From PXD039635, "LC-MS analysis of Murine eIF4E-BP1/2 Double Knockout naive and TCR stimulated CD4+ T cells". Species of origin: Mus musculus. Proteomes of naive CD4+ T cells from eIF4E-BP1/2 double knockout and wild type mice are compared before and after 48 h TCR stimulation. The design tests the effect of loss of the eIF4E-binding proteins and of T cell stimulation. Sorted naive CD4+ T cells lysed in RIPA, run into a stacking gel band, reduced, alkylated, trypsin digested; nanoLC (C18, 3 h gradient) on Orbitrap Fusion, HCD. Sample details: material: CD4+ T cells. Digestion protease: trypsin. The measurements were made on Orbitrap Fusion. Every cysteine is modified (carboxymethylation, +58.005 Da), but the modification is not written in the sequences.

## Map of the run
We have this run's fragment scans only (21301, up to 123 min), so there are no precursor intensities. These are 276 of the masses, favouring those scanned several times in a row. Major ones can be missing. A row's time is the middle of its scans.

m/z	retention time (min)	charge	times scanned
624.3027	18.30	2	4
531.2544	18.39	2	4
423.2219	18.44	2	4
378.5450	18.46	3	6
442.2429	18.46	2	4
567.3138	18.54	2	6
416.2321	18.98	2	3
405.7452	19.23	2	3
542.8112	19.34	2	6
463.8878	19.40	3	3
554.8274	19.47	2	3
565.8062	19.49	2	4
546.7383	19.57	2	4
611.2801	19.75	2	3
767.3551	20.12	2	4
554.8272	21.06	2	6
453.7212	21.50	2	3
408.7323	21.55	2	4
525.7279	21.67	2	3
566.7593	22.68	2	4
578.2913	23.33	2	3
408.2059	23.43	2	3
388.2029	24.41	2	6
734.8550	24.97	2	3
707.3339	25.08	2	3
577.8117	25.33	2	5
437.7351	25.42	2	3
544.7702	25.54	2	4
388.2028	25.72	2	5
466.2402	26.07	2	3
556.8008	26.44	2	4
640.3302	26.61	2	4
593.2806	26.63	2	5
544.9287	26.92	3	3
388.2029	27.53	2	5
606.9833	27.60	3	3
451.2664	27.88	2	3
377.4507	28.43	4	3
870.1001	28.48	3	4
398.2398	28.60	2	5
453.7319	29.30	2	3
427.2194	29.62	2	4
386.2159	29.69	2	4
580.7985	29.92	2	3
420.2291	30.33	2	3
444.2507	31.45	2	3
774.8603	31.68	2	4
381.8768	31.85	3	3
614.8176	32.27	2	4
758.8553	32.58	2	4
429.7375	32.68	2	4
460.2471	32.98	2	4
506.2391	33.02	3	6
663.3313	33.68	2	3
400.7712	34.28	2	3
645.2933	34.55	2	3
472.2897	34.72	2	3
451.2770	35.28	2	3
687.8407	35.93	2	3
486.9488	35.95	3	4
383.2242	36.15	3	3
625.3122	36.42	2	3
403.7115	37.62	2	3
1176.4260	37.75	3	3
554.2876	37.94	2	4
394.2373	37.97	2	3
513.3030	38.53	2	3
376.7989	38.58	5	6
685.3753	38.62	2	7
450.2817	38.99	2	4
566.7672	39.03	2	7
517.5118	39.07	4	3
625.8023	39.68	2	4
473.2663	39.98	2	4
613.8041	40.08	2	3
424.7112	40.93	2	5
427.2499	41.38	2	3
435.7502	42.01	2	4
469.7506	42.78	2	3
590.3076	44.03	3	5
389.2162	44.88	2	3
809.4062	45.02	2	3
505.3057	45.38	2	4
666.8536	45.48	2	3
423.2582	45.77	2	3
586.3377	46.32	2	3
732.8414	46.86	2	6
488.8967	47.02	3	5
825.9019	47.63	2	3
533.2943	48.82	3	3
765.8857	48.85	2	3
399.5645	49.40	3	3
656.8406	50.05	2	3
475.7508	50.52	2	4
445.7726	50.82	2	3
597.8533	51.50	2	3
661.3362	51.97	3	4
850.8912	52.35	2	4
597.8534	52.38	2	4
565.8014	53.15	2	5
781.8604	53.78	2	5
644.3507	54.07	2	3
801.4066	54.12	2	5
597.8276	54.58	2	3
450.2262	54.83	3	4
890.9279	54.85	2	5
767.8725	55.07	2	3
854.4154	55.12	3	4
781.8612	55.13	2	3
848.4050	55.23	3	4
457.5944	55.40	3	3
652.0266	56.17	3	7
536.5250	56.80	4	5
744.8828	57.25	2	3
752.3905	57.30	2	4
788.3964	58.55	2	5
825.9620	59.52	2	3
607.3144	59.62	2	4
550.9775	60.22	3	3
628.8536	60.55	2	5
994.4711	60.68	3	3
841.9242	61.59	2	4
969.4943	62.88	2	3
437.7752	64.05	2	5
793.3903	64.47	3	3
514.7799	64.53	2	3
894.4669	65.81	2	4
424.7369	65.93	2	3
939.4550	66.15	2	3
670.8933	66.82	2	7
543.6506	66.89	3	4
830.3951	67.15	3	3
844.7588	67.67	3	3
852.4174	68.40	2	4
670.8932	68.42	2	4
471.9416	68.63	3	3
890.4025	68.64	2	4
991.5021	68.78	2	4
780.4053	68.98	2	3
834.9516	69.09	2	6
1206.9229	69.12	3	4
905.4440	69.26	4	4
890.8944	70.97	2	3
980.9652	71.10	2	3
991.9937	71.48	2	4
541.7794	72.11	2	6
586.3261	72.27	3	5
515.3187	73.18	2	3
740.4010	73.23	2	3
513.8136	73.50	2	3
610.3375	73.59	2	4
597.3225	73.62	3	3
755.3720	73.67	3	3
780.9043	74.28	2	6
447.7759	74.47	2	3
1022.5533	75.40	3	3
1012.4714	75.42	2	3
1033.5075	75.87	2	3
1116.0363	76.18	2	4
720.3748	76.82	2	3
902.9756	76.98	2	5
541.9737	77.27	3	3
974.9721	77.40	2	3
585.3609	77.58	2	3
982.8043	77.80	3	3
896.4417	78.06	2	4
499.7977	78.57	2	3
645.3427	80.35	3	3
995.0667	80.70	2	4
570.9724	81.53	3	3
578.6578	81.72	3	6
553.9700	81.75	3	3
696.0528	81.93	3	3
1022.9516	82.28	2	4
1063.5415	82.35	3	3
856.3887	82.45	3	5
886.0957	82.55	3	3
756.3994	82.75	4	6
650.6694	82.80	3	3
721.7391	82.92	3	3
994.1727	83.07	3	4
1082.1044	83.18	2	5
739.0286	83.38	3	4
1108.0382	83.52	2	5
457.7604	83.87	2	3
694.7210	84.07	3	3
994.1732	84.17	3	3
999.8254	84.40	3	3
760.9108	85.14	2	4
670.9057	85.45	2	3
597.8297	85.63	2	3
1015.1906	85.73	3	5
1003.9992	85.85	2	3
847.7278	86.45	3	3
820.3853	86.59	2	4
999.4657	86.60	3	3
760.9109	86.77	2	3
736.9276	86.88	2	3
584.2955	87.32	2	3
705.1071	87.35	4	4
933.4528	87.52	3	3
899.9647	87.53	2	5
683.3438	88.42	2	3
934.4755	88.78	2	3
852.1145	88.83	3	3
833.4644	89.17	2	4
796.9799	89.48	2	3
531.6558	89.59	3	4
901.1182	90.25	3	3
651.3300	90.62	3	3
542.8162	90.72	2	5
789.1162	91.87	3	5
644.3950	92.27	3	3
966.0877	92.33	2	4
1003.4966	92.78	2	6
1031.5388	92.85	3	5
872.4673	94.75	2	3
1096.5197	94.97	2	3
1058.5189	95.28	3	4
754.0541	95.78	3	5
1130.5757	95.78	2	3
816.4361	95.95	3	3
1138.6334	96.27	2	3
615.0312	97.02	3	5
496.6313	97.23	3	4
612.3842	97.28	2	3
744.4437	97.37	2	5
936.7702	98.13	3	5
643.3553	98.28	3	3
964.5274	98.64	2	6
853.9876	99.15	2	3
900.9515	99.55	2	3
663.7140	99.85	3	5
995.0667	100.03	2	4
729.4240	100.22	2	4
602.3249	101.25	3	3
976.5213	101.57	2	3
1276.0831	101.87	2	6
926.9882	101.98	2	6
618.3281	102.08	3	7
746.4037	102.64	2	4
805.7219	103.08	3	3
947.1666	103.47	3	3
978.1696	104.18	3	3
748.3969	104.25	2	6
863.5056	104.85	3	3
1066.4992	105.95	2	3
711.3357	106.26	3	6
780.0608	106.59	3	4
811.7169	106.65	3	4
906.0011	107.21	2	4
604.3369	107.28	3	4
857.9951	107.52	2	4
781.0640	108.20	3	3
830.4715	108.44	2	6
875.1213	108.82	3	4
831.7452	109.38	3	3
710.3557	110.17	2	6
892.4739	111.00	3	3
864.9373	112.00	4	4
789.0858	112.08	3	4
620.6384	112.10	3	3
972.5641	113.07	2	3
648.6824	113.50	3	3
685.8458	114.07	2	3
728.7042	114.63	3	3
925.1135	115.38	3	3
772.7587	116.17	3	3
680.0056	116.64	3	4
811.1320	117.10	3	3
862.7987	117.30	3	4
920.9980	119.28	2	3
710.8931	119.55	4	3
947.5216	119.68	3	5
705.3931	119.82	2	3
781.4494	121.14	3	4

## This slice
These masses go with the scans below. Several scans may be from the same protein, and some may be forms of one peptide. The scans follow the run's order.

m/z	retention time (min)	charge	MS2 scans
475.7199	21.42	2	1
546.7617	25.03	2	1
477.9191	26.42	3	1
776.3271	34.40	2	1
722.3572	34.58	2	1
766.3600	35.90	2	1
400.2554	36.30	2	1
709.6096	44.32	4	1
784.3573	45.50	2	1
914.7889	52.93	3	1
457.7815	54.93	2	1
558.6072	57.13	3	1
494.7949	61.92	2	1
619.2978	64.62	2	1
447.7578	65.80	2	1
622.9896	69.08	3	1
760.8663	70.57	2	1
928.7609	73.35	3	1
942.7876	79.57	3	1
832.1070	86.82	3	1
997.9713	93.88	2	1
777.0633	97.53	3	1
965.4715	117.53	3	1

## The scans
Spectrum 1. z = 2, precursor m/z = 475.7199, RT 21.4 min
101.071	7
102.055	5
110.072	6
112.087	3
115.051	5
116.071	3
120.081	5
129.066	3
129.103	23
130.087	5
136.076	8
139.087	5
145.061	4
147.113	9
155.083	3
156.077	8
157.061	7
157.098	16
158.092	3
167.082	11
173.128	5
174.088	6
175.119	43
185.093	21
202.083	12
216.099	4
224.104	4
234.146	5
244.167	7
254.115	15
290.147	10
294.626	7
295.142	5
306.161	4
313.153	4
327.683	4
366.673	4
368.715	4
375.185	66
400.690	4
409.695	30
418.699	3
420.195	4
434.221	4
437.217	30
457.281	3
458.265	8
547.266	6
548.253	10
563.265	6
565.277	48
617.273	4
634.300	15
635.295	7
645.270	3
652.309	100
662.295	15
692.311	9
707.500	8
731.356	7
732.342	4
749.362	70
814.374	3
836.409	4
Candidates, best first:
#1 GGSPSQFDR (almost certain, 99%)
From: T-cell surface glycoprotein CD4 (Cd4, P06332)
Annotation:
y1: 175.119
y2: 290.147
y3: 437.217
y4: 565.277
y5: 652.309
y6: 749.362
y6++: 375.185
y7++: 418.699
b2: 115.051
b3: 202.083
y1-NH3: 158.092
y3-NH3: 420.195
y4-H2O: 547.266
y4-NH3: 548.253
y5-H2O: 634.300
y6-H2O: 731.356
y6-NH3: 732.342
y6-NH3++: 366.673
y7-H2O++: 409.695
a3: 174.088
int. GS: 145.061
int. SP-CO: 157.098
int. SP-H2O: 167.082
int. SP: 185.093
int. SQ: 216.099
int. PSQ-H2O: 295.142
int. PSQ: 313.153
imm(Q): 101.071
imm(R-NH3): 112.087
imm(F): 120.081

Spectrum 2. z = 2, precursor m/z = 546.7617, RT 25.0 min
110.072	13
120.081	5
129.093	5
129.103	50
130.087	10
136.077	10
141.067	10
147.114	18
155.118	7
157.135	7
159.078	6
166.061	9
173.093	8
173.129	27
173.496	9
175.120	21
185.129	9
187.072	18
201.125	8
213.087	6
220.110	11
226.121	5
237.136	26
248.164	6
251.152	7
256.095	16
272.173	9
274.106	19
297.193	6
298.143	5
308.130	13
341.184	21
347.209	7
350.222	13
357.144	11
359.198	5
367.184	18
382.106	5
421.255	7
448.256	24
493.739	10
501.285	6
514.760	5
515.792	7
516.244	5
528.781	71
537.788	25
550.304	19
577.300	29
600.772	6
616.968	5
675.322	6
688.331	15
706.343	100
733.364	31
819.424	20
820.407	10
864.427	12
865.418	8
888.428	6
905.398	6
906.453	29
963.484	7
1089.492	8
Candidates, best first:
#1 ADSIEETATR (almost certain, 99%)
From: A-kinase anchor protein 13 (Akap13, E9Q394)
Annotation:
y1: 175.120
y3: 347.209
y4: 448.256
y5: 577.300
y6: 706.343
y7: 819.424
y8: 906.453
b2: 187.072
b3: 274.106
b5: 516.244
y6-H2O: 688.331
b3-H2O: 256.095
a2: 159.078
Likely interfering peptide: VHLAEPSGDPAKECK (3+, m/z 546.93): y1 147.114, b2 237.136, y2 308.130, b3 350.222, b5 550.304, y6 733.364, y10 1089.492

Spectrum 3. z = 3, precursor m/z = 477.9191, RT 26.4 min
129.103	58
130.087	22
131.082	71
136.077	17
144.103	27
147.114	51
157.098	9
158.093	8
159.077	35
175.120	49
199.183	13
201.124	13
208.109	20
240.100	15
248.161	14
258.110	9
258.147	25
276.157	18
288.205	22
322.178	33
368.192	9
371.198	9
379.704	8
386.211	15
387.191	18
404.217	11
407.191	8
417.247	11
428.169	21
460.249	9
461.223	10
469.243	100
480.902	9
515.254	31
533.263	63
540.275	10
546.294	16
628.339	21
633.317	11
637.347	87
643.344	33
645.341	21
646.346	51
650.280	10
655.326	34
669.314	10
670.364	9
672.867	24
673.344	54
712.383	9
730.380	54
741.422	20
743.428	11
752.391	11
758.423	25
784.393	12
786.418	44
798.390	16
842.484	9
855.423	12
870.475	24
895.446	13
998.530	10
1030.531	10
Candidates, best first:
#1 SASRPSSLIEQEK (almost certain, 99%)
From: A-kinase anchor protein 13 (Akap13, E9Q394)
Annotation:
y1: 147.114
y2: 276.157
y3: 404.217
y4: 533.263
y5: 646.346
y11++: 637.347
y12++: 672.867
b2: 159.077
b8: 786.418
y1-H2O: 129.103
y1-NH3: 130.087
y2-H2O: 258.147
y3-H2O: 386.211
y3-NH3: 387.191
y4-H2O: 515.254
y5-H2O: 628.339
y6-H2O: 741.422
b7-H2O: 655.326
a2: 131.082
a8: 758.423
int. SL: 201.124
int. EQ-H2O: 240.100
int. EQ: 258.110
int. IEQ: 371.198

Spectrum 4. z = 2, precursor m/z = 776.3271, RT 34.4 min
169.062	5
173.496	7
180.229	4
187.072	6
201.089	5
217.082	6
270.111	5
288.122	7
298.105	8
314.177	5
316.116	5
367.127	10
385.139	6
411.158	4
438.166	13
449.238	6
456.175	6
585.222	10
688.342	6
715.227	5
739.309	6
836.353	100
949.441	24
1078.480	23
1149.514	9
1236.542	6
Candidates, best first:
#1 EGESAELPCESSQK (almost certain, 99%)
From: T-cell surface glycoprotein CD4 (Cd4, P06332)
Annotation:
y4: 449.238
y7: 836.353
y8: 949.441
y9: 1078.480
y10: 1149.514
y11: 1236.542
b2: 187.072
b3: 316.116
b2-H2O: 169.062
b3-H2O: 298.105
b4-H2O: 385.139
b5-H2O: 456.175
b6-H2O: 585.222
a3: 288.122
int. AE: 201.089
int. ES: 217.082

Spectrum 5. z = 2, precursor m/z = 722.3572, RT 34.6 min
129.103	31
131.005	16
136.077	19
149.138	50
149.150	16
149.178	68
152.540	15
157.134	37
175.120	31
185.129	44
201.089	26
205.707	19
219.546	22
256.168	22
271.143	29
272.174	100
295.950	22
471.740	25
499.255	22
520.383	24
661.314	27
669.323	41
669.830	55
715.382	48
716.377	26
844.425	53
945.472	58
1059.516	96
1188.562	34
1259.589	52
Candidates, best first:
#1 LAAENTENESLPR (almost certain, 99%)
From: Death-inducer obliterator 1 (Dido1, Q8C9B9)
Annotation:
y1: 175.120
y2: 272.174
y6: 715.382
y7: 844.425
y8: 945.472
y9: 1059.516
y10: 1188.562
y11: 1259.589
b2: 185.129
b3: 256.168
b5: 499.255
a2: 157.134
int. AE: 201.089

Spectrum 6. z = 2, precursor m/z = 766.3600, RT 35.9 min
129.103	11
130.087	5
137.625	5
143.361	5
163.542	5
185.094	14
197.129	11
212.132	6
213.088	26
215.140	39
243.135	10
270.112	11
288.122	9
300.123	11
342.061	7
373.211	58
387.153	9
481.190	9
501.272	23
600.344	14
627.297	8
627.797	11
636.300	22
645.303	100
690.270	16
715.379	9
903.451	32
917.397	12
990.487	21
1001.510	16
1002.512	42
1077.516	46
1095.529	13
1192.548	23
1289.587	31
Candidates, best first:
#1 ELPDSSSTDVGAPEK (almost certain, 99%)
From: A-kinase anchor protein 13 (Akap13, E9Q394)
Annotation:
y3: 373.211
y5: 501.272
y6: 600.344
y7: 715.379
y9: 903.451
y10: 990.487
y11: 1077.516
y12: 1192.548
y13: 1289.587
y13++: 645.303
b2: 243.135
y1-H2O: 129.103
y1-NH3: 130.087
y13-H2O++: 636.300
a2: 215.140
int. PD-CO: 185.094
int. PD: 213.088
int. PDS: 300.123
int. PDSS: 387.153

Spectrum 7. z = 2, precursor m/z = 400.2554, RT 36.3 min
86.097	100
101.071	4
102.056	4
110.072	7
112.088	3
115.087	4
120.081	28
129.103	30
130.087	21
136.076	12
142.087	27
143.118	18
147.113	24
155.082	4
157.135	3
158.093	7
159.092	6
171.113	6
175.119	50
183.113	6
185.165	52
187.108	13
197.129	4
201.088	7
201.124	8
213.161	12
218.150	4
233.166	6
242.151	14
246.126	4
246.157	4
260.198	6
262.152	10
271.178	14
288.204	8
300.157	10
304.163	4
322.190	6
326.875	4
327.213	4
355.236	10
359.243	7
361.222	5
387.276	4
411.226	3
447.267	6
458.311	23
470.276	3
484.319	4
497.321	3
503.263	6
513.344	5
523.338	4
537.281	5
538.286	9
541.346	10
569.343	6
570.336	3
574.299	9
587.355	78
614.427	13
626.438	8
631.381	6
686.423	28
Candidates, best first:
#1 IVEAVIR (almost certain, 98%)
From: A-kinase anchor protein 13 (Akap13, E9Q394)
Annotation:
y1: 175.119
y2: 288.204
y3: 387.276
y4: 458.311
y5: 587.355
y6: 686.423
b2: 213.161
y1-NH3: 158.093
y2-NH3: 271.178
y5-H2O: 569.343
a2: 185.165
int. AV-CO: 143.118
int. AV: 171.113
int. EA: 201.088
int. VEA: 300.157
imm(L/I): 86.097
imm(E): 102.056
imm(R-NH3): 112.088

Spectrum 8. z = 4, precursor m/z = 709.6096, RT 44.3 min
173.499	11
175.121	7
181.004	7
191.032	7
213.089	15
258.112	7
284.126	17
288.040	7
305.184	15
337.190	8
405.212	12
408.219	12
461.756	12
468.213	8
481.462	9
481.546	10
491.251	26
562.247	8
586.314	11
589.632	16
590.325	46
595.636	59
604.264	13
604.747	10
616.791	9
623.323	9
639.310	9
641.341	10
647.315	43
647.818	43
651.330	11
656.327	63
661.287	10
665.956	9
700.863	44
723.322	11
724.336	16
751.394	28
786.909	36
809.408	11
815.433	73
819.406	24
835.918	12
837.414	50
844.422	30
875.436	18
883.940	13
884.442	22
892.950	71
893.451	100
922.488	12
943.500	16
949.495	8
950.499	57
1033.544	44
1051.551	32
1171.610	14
Candidates, best first:
#1 AGELEHSLLTPDATTQNNKPQVGEGTK (almost certain, 99%)
From: A-kinase anchor protein 13 (Akap13, E9Q394)
Annotation:
y3: 305.184
y5: 491.251
y6: 590.325
y8: 815.433
y8++: 408.219
y11: 1171.610
y11++: 586.314
y13++: 700.863
y14++: 751.394
y15++: 786.909
y16++: 844.422
y17++: 892.950
y17+++: 595.636
b3: 258.112
b7: 724.336
b8: 837.414
b9: 950.499
b10: 1051.551
y12-H2O++: 641.341
y16-NH3++: 835.918
y17-H2O++: 883.940
y17-NH3++: 884.442
b8-H2O: 819.406
b10-H2O: 1033.544
b12-H2O++: 623.323
int. PD: 213.089
int. PDA: 284.126
y17++ M+1: 893.451

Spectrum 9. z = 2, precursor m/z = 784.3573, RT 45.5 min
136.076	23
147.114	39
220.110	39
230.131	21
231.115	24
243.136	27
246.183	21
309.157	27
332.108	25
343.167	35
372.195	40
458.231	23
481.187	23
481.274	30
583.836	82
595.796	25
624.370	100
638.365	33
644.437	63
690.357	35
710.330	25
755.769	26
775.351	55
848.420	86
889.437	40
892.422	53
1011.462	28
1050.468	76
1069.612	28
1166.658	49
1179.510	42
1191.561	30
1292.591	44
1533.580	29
Candidates, best first:
#1 QFLECAQNQSDVK (almost certain, 99%)
From: Coiled-coil-helix-coiled-coil-helix domain-containing protein 2 (Chchd2, Q9D1L0)
Annotation:
y1: 147.114
y2: 246.183
y6: 690.357
y8: 889.437
y9: 1050.468
y10: 1179.510
y11: 1292.591
b3-NH3: 372.195
p-H2O++: 775.351

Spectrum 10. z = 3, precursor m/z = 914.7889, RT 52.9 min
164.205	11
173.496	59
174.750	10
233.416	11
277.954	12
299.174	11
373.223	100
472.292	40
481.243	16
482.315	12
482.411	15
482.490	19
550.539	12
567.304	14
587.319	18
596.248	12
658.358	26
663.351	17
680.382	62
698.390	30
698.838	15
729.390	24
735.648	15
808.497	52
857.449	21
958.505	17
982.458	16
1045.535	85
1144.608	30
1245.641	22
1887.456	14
Candidates, best first:
#1 QVAQASIPAEESNATTVSTQAADVPTR (highly likely, 90%)
From: A-kinase anchor protein 13 (Akap13, E9Q394)
Annotation:
y3: 373.223
y4: 472.292
y5: 587.319
y6: 658.358
y7: 729.390
y8: 857.449
y9: 958.505
y10: 1045.535
y11: 1144.608
b3: 299.174
b7: 698.390
b5-NH3: 481.243
b7-H2O: 680.382

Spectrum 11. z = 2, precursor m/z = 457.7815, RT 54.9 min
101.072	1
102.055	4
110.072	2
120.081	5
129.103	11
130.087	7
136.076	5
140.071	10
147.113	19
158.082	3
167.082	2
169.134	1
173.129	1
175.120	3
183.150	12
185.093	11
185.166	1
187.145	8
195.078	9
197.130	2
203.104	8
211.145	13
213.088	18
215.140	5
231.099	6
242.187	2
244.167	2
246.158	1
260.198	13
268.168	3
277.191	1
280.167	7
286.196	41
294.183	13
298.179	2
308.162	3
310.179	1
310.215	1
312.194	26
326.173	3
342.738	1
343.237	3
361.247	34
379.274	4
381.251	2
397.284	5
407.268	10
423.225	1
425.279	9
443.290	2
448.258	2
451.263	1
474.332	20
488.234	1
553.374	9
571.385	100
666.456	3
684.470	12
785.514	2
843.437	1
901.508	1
Candidates, best first:
#1 ETLPLTLK (almost certain, 99%)
From: T-cell surface glycoprotein CD4 (Cd4, P06332)
Annotation:
y1: 147.113
y2: 260.198
y3: 361.247
y4: 474.332
y5: 571.385
y5++: 286.196
y6: 684.470
y6++: 342.738
y7: 785.514
b2: 231.099
y1-H2O: 129.103
y1-NH3: 130.087
y2-H2O: 242.187
y3-H2O: 343.237
y5-H2O: 553.374
y5-H2O++: 277.191
y6-H2O: 666.456
b2-H2O: 213.088
b3-H2O: 326.173
b4-H2O: 423.225
a1: 102.055
a2: 203.104
int. LP-CO: 183.150
int. TL-CO: 187.145
int. TL-H2O: 197.130
int. LP: 211.145
int. TL: 215.140
int. TLP-H2O: 294.183
int. TLP: 312.194
int. TLPL: 425.279

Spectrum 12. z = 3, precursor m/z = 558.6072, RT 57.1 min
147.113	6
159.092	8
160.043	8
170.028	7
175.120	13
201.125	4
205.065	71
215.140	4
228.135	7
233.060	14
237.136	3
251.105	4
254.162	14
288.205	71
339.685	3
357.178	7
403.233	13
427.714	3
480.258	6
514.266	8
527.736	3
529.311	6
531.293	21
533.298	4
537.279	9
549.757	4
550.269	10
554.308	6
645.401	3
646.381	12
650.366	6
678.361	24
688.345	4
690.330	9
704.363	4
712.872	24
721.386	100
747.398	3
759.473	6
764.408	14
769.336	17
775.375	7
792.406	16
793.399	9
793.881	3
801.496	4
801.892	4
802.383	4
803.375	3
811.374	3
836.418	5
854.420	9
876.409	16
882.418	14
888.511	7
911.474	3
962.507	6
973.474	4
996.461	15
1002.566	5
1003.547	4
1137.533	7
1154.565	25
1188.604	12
Candidates, best first:
#1 ACPRPEGLNFQDLR (almost certain, 99%)
From: Replication protein A 32 kDa subunit (Rpa2, Q62193)
Annotation:
y1: 175.120
y2: 288.205
y3: 403.233
y4: 531.293
y5: 678.361
y5++: 339.685
y6: 792.406
y8: 962.507
y10: 1188.604
y12++: 721.386
y13++: 801.892
b2: 233.060
b7: 769.336
b8: 882.418
b9: 996.461
y4-NH3: 514.266
y6-NH3: 775.375
y9-H2O++: 537.279
y12-NH3++: 712.872
a2: 205.065
a8: 854.420
int. LN: 228.135
int. PR: 254.162
int. QDL: 357.178
int. PRPE: 480.258
int. PRPEGL: 650.366

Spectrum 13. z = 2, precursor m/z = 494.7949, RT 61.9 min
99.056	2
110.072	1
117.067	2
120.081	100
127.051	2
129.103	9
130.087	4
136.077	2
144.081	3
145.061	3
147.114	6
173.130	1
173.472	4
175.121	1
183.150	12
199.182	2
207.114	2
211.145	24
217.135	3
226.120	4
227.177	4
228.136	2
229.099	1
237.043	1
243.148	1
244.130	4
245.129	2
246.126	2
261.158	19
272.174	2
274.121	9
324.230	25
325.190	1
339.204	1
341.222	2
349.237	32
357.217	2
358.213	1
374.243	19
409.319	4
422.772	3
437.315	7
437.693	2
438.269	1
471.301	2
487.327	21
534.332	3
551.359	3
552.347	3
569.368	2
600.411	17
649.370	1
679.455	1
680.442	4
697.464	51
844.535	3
Candidates, best first:
#1 GSFPLIINK (almost certain, 99%)
From: T-cell surface glycoprotein CD4 (Cd4, P06332)
Annotation:
y1: 147.114
y2: 261.158
y3: 374.243
y4: 487.327
y5: 600.411
y6: 697.464
y6++: 349.237
y7: 844.535
y7++: 422.772
b2: 145.061
y1-H2O: 129.103
y1-NH3: 130.087
y2-H2O: 243.148
y2-NH3: 244.130
y3-NH3: 357.217
y6-NH3: 680.442
b2-H2O: 127.051
b3-H2O: 274.121
a2: 117.067
int. PL-CO: 183.150
int. LI-CO: 199.182
int. PL: 211.145
int. FP-CO: 217.135
int. LI: 227.177
int. IN: 228.136
int. FP: 245.129
int. PLI: 324.230
int. IIN: 341.222
int. FPL: 358.213
int. PLII: 437.315
int. FPLI: 471.301
int. PLIIN: 551.359
imm(F): 120.081

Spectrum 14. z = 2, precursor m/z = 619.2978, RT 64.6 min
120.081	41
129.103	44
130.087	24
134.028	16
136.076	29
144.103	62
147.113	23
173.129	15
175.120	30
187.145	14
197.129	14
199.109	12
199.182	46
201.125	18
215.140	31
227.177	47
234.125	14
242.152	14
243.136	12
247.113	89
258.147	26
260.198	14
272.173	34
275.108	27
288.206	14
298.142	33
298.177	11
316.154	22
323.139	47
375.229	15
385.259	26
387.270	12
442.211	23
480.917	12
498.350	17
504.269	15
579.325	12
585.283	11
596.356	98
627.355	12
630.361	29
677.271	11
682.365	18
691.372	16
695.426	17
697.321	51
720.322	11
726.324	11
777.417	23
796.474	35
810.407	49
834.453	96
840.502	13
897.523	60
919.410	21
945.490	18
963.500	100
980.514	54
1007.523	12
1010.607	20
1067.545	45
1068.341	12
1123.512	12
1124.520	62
Candidates, best first:
#1 LCEGFNEVLR (almost certain, 99%)
From: Coiled-coil-helix-coiled-coil-helix domain-containing protein 2 (Chchd2, Q9D1L0)
Annotation:
y1: 175.120
y2: 288.206
y3: 387.270
y5: 630.361
y6: 777.417
y7: 834.453
y8: 963.500
y9: 1124.520
b2: 275.108
y8-H2O: 945.490
a2: 247.113
imm(F): 120.081

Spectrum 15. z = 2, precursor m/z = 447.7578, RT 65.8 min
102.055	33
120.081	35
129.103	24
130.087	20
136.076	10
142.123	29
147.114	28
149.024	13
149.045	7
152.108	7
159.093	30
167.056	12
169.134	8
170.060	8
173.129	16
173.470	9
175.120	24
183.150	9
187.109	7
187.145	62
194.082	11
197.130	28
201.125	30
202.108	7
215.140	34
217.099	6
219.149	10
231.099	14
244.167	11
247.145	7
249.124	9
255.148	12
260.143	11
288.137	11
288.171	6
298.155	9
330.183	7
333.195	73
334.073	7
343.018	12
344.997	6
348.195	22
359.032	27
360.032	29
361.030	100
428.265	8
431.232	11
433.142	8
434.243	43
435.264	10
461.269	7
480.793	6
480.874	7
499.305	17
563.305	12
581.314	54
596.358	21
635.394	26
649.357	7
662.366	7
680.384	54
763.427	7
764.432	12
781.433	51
Candidates, best first:
#1 ITVFTWK (almost certain, 99%)
From: T-cell surface glycoprotein CD4 (Cd4, P06332)
Annotation:
y1: 147.114
y2: 333.195
y3: 434.243
y4: 581.314
y5: 680.384
y6: 781.433
b2: 215.140
y1-H2O: 129.103
y1-NH3: 130.087
y4-H2O: 563.305
y5-H2O: 662.366
y6-H2O: 763.427
b2-H2O: 197.130
a2: 187.145
int. TV-CO: 173.129
int. TV: 201.125
int. VF-CO: 219.149
int. VF: 247.145
int. FT: 249.124
int. TW-CO: 260.143
int. TW: 288.137
int. TVF-H2O: 330.183
int. TVF: 348.195
imm(F): 120.081
imm(W): 159.093

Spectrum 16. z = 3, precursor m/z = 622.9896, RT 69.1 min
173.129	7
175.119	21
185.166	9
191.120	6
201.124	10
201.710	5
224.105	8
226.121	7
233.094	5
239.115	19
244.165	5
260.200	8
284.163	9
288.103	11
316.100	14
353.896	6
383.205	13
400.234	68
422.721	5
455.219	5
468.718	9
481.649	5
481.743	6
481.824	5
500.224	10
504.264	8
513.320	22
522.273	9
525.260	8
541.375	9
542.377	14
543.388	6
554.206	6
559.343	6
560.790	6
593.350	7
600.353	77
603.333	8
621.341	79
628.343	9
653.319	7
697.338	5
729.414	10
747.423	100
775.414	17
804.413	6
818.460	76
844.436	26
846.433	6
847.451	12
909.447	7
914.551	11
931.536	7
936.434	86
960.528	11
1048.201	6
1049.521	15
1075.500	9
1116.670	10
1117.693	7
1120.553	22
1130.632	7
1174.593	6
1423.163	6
Candidates, best first:
#1 THPSVVPGCIAFSLPQR (almost certain, 99%)
From: Vesicle-fusing ATPase (Nsf, P46460)
Annotation:
y1: 175.119
y3: 400.234
y4: 513.320
y5: 600.353
y6: 747.423
y7: 818.460
y8: 931.536
b2: 239.115
b5: 522.273
b6: 621.341
b8: 775.414
b9: 936.434
b9++: 468.718
b10: 1049.521
b10++: 525.260
b11: 1120.553
b11++: 560.790
y3-NH3: 383.205
y6-H2O: 729.414
b5-H2O: 504.264
b6-H2O: 603.333
a6: 593.350
int. SL-CO: 173.129
int. SL: 201.124
int. PQ: 226.121
int. PSV: 284.163
int. PGC: 316.100
int. PGCIA: 500.224

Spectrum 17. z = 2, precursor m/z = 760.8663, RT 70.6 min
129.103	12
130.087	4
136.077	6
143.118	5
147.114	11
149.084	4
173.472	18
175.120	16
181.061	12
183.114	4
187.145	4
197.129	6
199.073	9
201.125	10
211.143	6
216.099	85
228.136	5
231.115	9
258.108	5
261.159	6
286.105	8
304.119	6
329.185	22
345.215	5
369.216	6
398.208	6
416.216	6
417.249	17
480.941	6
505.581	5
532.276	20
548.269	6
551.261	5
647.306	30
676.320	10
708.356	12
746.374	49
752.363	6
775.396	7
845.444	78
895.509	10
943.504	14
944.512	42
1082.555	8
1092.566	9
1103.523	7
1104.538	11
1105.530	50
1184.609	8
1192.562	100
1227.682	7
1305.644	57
Candidates, best first:
#1 SQLSCVVVDDIER (almost certain, 99%)
From: Vesicle-fusing ATPase (Nsf, P46460)
Annotation:
y1: 175.120
y3: 417.249
y4: 532.276
y5: 647.306
y6: 746.374
y7: 845.444
y8: 944.512
y9: 1105.530
y10: 1192.562
y11: 1305.644
b2: 216.099
b3: 329.185
b4: 416.216
y12-H2O++: 708.356
b2-NH3: 199.073
b4-H2O: 398.208
p-NH3++: 752.363
int. LS-H2O: 183.114
int. LS: 201.125

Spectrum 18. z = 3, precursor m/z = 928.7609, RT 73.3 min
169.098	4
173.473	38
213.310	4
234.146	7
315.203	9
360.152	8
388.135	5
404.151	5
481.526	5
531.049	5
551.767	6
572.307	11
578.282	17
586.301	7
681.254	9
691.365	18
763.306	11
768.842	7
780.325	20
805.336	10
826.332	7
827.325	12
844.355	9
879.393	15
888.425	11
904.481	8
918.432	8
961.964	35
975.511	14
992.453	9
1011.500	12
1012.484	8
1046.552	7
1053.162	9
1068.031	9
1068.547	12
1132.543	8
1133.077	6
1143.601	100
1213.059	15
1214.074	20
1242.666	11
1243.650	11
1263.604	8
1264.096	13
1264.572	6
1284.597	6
Candidates, best first:
#1 GSNTCELVFEDCKVPAANVLSQESK (almost certain, 99%)
From: Isovaleryl-CoA dehydrogenase, mitochondrial (Ivd, Q9JHI5)
Annotation:
y2: 234.146
y5: 578.282
y6: 691.365
y8: 904.481
y9: 975.511
y10: 1046.552
y11: 1143.601
y11++: 572.307
y12: 1242.666
y16++: 888.425
y17++: 961.964
y18++: 1011.500
y19++: 1068.031
y20++: 1132.543
y21++: 1213.059
y22++: 1263.604
b4: 360.152
b7: 763.306
b8-H2O: 844.355
int. PA: 169.098
int. CEL: 404.151
y22++ M+1: 1264.096

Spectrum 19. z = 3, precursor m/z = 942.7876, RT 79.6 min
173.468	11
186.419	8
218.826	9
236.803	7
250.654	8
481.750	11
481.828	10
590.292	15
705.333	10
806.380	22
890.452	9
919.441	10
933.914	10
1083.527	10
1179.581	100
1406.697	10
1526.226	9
Candidates, best first:
#1 AKCELSSSVQTDINLPYLTMDASGPK (about even, 60%)
From: Stress-70 protein, mitochondrial (Hspa9, P38647), if the peptide is right
Annotation:
y7: 705.333
y8: 806.380
y9: 919.441
y11: 1179.581
y11++: 590.292
y13: 1406.697

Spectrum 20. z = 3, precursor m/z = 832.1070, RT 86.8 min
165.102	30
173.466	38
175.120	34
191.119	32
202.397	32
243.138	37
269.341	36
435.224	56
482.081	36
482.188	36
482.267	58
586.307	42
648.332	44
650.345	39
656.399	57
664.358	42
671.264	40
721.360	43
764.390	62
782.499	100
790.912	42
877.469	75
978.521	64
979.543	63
Candidates, best first:
#1 VTFSPGTSLLQGQSLTLTLDSNSK (about even, 60%)
From: T-cell surface glycoprotein CD4 (Cd4, P06332), if the peptide is right
Annotation:
y7: 764.390
y8: 877.469
y9: 978.521
b4: 435.224

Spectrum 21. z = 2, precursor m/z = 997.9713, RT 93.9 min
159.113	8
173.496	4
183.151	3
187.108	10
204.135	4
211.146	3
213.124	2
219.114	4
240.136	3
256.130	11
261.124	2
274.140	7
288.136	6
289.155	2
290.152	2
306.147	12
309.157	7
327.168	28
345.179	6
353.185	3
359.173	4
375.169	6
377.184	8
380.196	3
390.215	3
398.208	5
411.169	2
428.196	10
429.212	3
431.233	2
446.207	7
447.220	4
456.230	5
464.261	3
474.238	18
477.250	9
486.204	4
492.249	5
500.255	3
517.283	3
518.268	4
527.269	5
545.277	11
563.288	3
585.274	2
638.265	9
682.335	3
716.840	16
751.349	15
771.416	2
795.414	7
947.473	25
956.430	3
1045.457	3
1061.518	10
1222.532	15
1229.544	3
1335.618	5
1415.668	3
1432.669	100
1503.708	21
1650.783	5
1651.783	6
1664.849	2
Candidates, best first:
#1 SVSAFAPICNPVLCSWGK (almost certain, 99%)
From: S-formylglutathione hydrolase (Esd, Q9R0P3)
Annotation:
y2: 204.135
y3: 390.215
y4: 477.250
y5: 638.265
y6: 751.349
y8: 947.473
y9: 1061.518
y10: 1222.532
y11: 1335.618
y12: 1432.669
y12++: 716.840
y13: 1503.708
y14: 1650.783
b2: 187.108
b3: 274.140
b4: 345.179
b5: 492.249
b6: 563.288
b3-H2O: 256.130
b4-H2O: 327.168
b5-H2O: 474.238
b6-H2O: 545.277
a2: 159.113
int. PI-CO: 183.151
int. PI: 211.146
int. AF: 219.114
int. SAF-H2O: 288.136
int. AFA: 290.152
int. SAF: 306.147
int. SAFA: 377.184
int. PICN: 486.204
y14 M+1: 1651.783

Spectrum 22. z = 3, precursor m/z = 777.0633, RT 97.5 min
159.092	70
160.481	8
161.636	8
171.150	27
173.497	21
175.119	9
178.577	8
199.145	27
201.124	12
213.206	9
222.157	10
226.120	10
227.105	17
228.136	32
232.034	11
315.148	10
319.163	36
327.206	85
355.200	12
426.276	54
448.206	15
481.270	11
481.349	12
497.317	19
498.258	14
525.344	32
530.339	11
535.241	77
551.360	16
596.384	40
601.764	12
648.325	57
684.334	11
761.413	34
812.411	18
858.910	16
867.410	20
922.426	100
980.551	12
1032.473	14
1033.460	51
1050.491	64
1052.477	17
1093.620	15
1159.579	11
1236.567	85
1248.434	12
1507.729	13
Candidates, best first:
#1 VVQVVAPETGLWQCLLSEGDK (almost certain, 99%)
From: T-cell surface glycoprotein CD4 (Cd4, P06332)
Annotation:
y3: 319.163
y4: 448.206
y5: 535.241
y6: 648.325
y7: 761.413
y8: 922.426
y9: 1050.491
y10: 1236.567
y13: 1507.729
y15++: 867.410
b2: 199.145
b3: 327.206
b4: 426.276
b5: 525.344
b6: 596.384
b10: 980.551
b11: 1093.620
y9-H2O: 1032.473
y9-NH3: 1033.460
y15-NH3++: 858.910
a2: 171.150
int. LS: 201.124
int. PE: 227.105
int. VQ: 228.136
int. WQ: 315.148
int. PETGL: 498.258
imm(W): 159.092

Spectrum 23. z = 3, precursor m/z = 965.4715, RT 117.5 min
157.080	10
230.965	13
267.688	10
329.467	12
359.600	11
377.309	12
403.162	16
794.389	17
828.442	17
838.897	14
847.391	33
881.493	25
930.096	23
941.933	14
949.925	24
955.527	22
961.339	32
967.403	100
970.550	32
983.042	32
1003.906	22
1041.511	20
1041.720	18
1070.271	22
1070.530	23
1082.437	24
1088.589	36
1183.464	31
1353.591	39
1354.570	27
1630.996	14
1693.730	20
Candidates, best first:
#1 CLQILAAGLFLPGSVGITDPCESGNFR (highly likely, 90%)
From: Interleukin enhancer-binding factor 2 (Ilf2, Q9CXY6)
Annotation:
y8: 967.403
y9: 1082.437
y10: 1183.464
y12: 1353.591
y16: 1693.730
y16++: 847.391
b3: 403.162
b8: 828.442
b10: 1088.589

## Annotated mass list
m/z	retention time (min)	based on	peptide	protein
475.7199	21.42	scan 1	GGSPSQFDR	Cd4
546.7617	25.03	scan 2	ADSIEETATR	Akap13
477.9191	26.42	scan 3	SASRPSSLIEQEK	Akap13
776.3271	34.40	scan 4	EGESAELPCESSQK	Cd4
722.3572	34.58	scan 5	LAAENTENESLPR	Dido1
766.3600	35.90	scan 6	ELPDSSSTDVGAPEK	Akap13
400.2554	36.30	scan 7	IVEAVIR	Akap13
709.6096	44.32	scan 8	AGELEHSLLTPDATTQNNKPQVGEGTK	Akap13
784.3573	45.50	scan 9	QFLECAQNQSDVK	Chchd2
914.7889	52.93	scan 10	QVAQASIPAEESNATTVSTQAADVPTR	Akap13
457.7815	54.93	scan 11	ETLPLTLK	Cd4
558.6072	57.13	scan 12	ACPRPEGLNFQDLR	Rpa2
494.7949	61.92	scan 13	GSFPLIINK	Cd4
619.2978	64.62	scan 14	LCEGFNEVLR	Chchd2
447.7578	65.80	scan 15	ITVFTWK	Cd4
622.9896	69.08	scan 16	THPSVVPGCIAFSLPQR	Nsf
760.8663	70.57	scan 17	SQLSCVVVDDIER	Nsf
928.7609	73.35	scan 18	GSNTCELVFEDCKVPAANVLSQESK	Ivd
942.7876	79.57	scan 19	AKCELSSSVQTDINLPYLTMDASGPK (uncertain)	Hspa9, if the peptide is right
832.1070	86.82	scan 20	VTFSPGTSLLQGQSLTLTLDSNSK (uncertain)	Cd4, if the peptide is right
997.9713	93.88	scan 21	SVSAFAPICNPVLCSWGK	Esd
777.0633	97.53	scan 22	VVQVVAPETGLWQCLLSEGDK	Cd4
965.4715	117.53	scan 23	CLQILAAGLFLPGSVGITDPCESGNFR	Ilf2

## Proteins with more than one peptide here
- Scans 1, 4, 11, 13, 15 and 22: 6 peptides of T-cell surface glycoprotein CD4 (Cd4, P06332). These scans cover residues 34-47, 49-55, 74-82, 93-101, 278-285 and 357-377 of its 457 residues. Scan 20 may belong here too.
- Scans 2, 3, 6, 7, 8 and 10: 6 peptides of A-kinase anchor protein 13 (Akap13, E9Q394). These scans cover residues 463-504, 1189-1232 and 2525-2537 of its 2776 residues.
- Scans 9 and 14: 2 peptides of Coiled-coil-helix-coiled-coil-helix domain-containing protein 2 (Chchd2, Q9D1L0). These scans cover residues 122-144 of its 153 residues.
- Scans 16 and 17: 2 peptides of Vesicle-fusing ATPase (Nsf, P46460). These scans cover residues 51-67 and 595-607 of its 744 residues.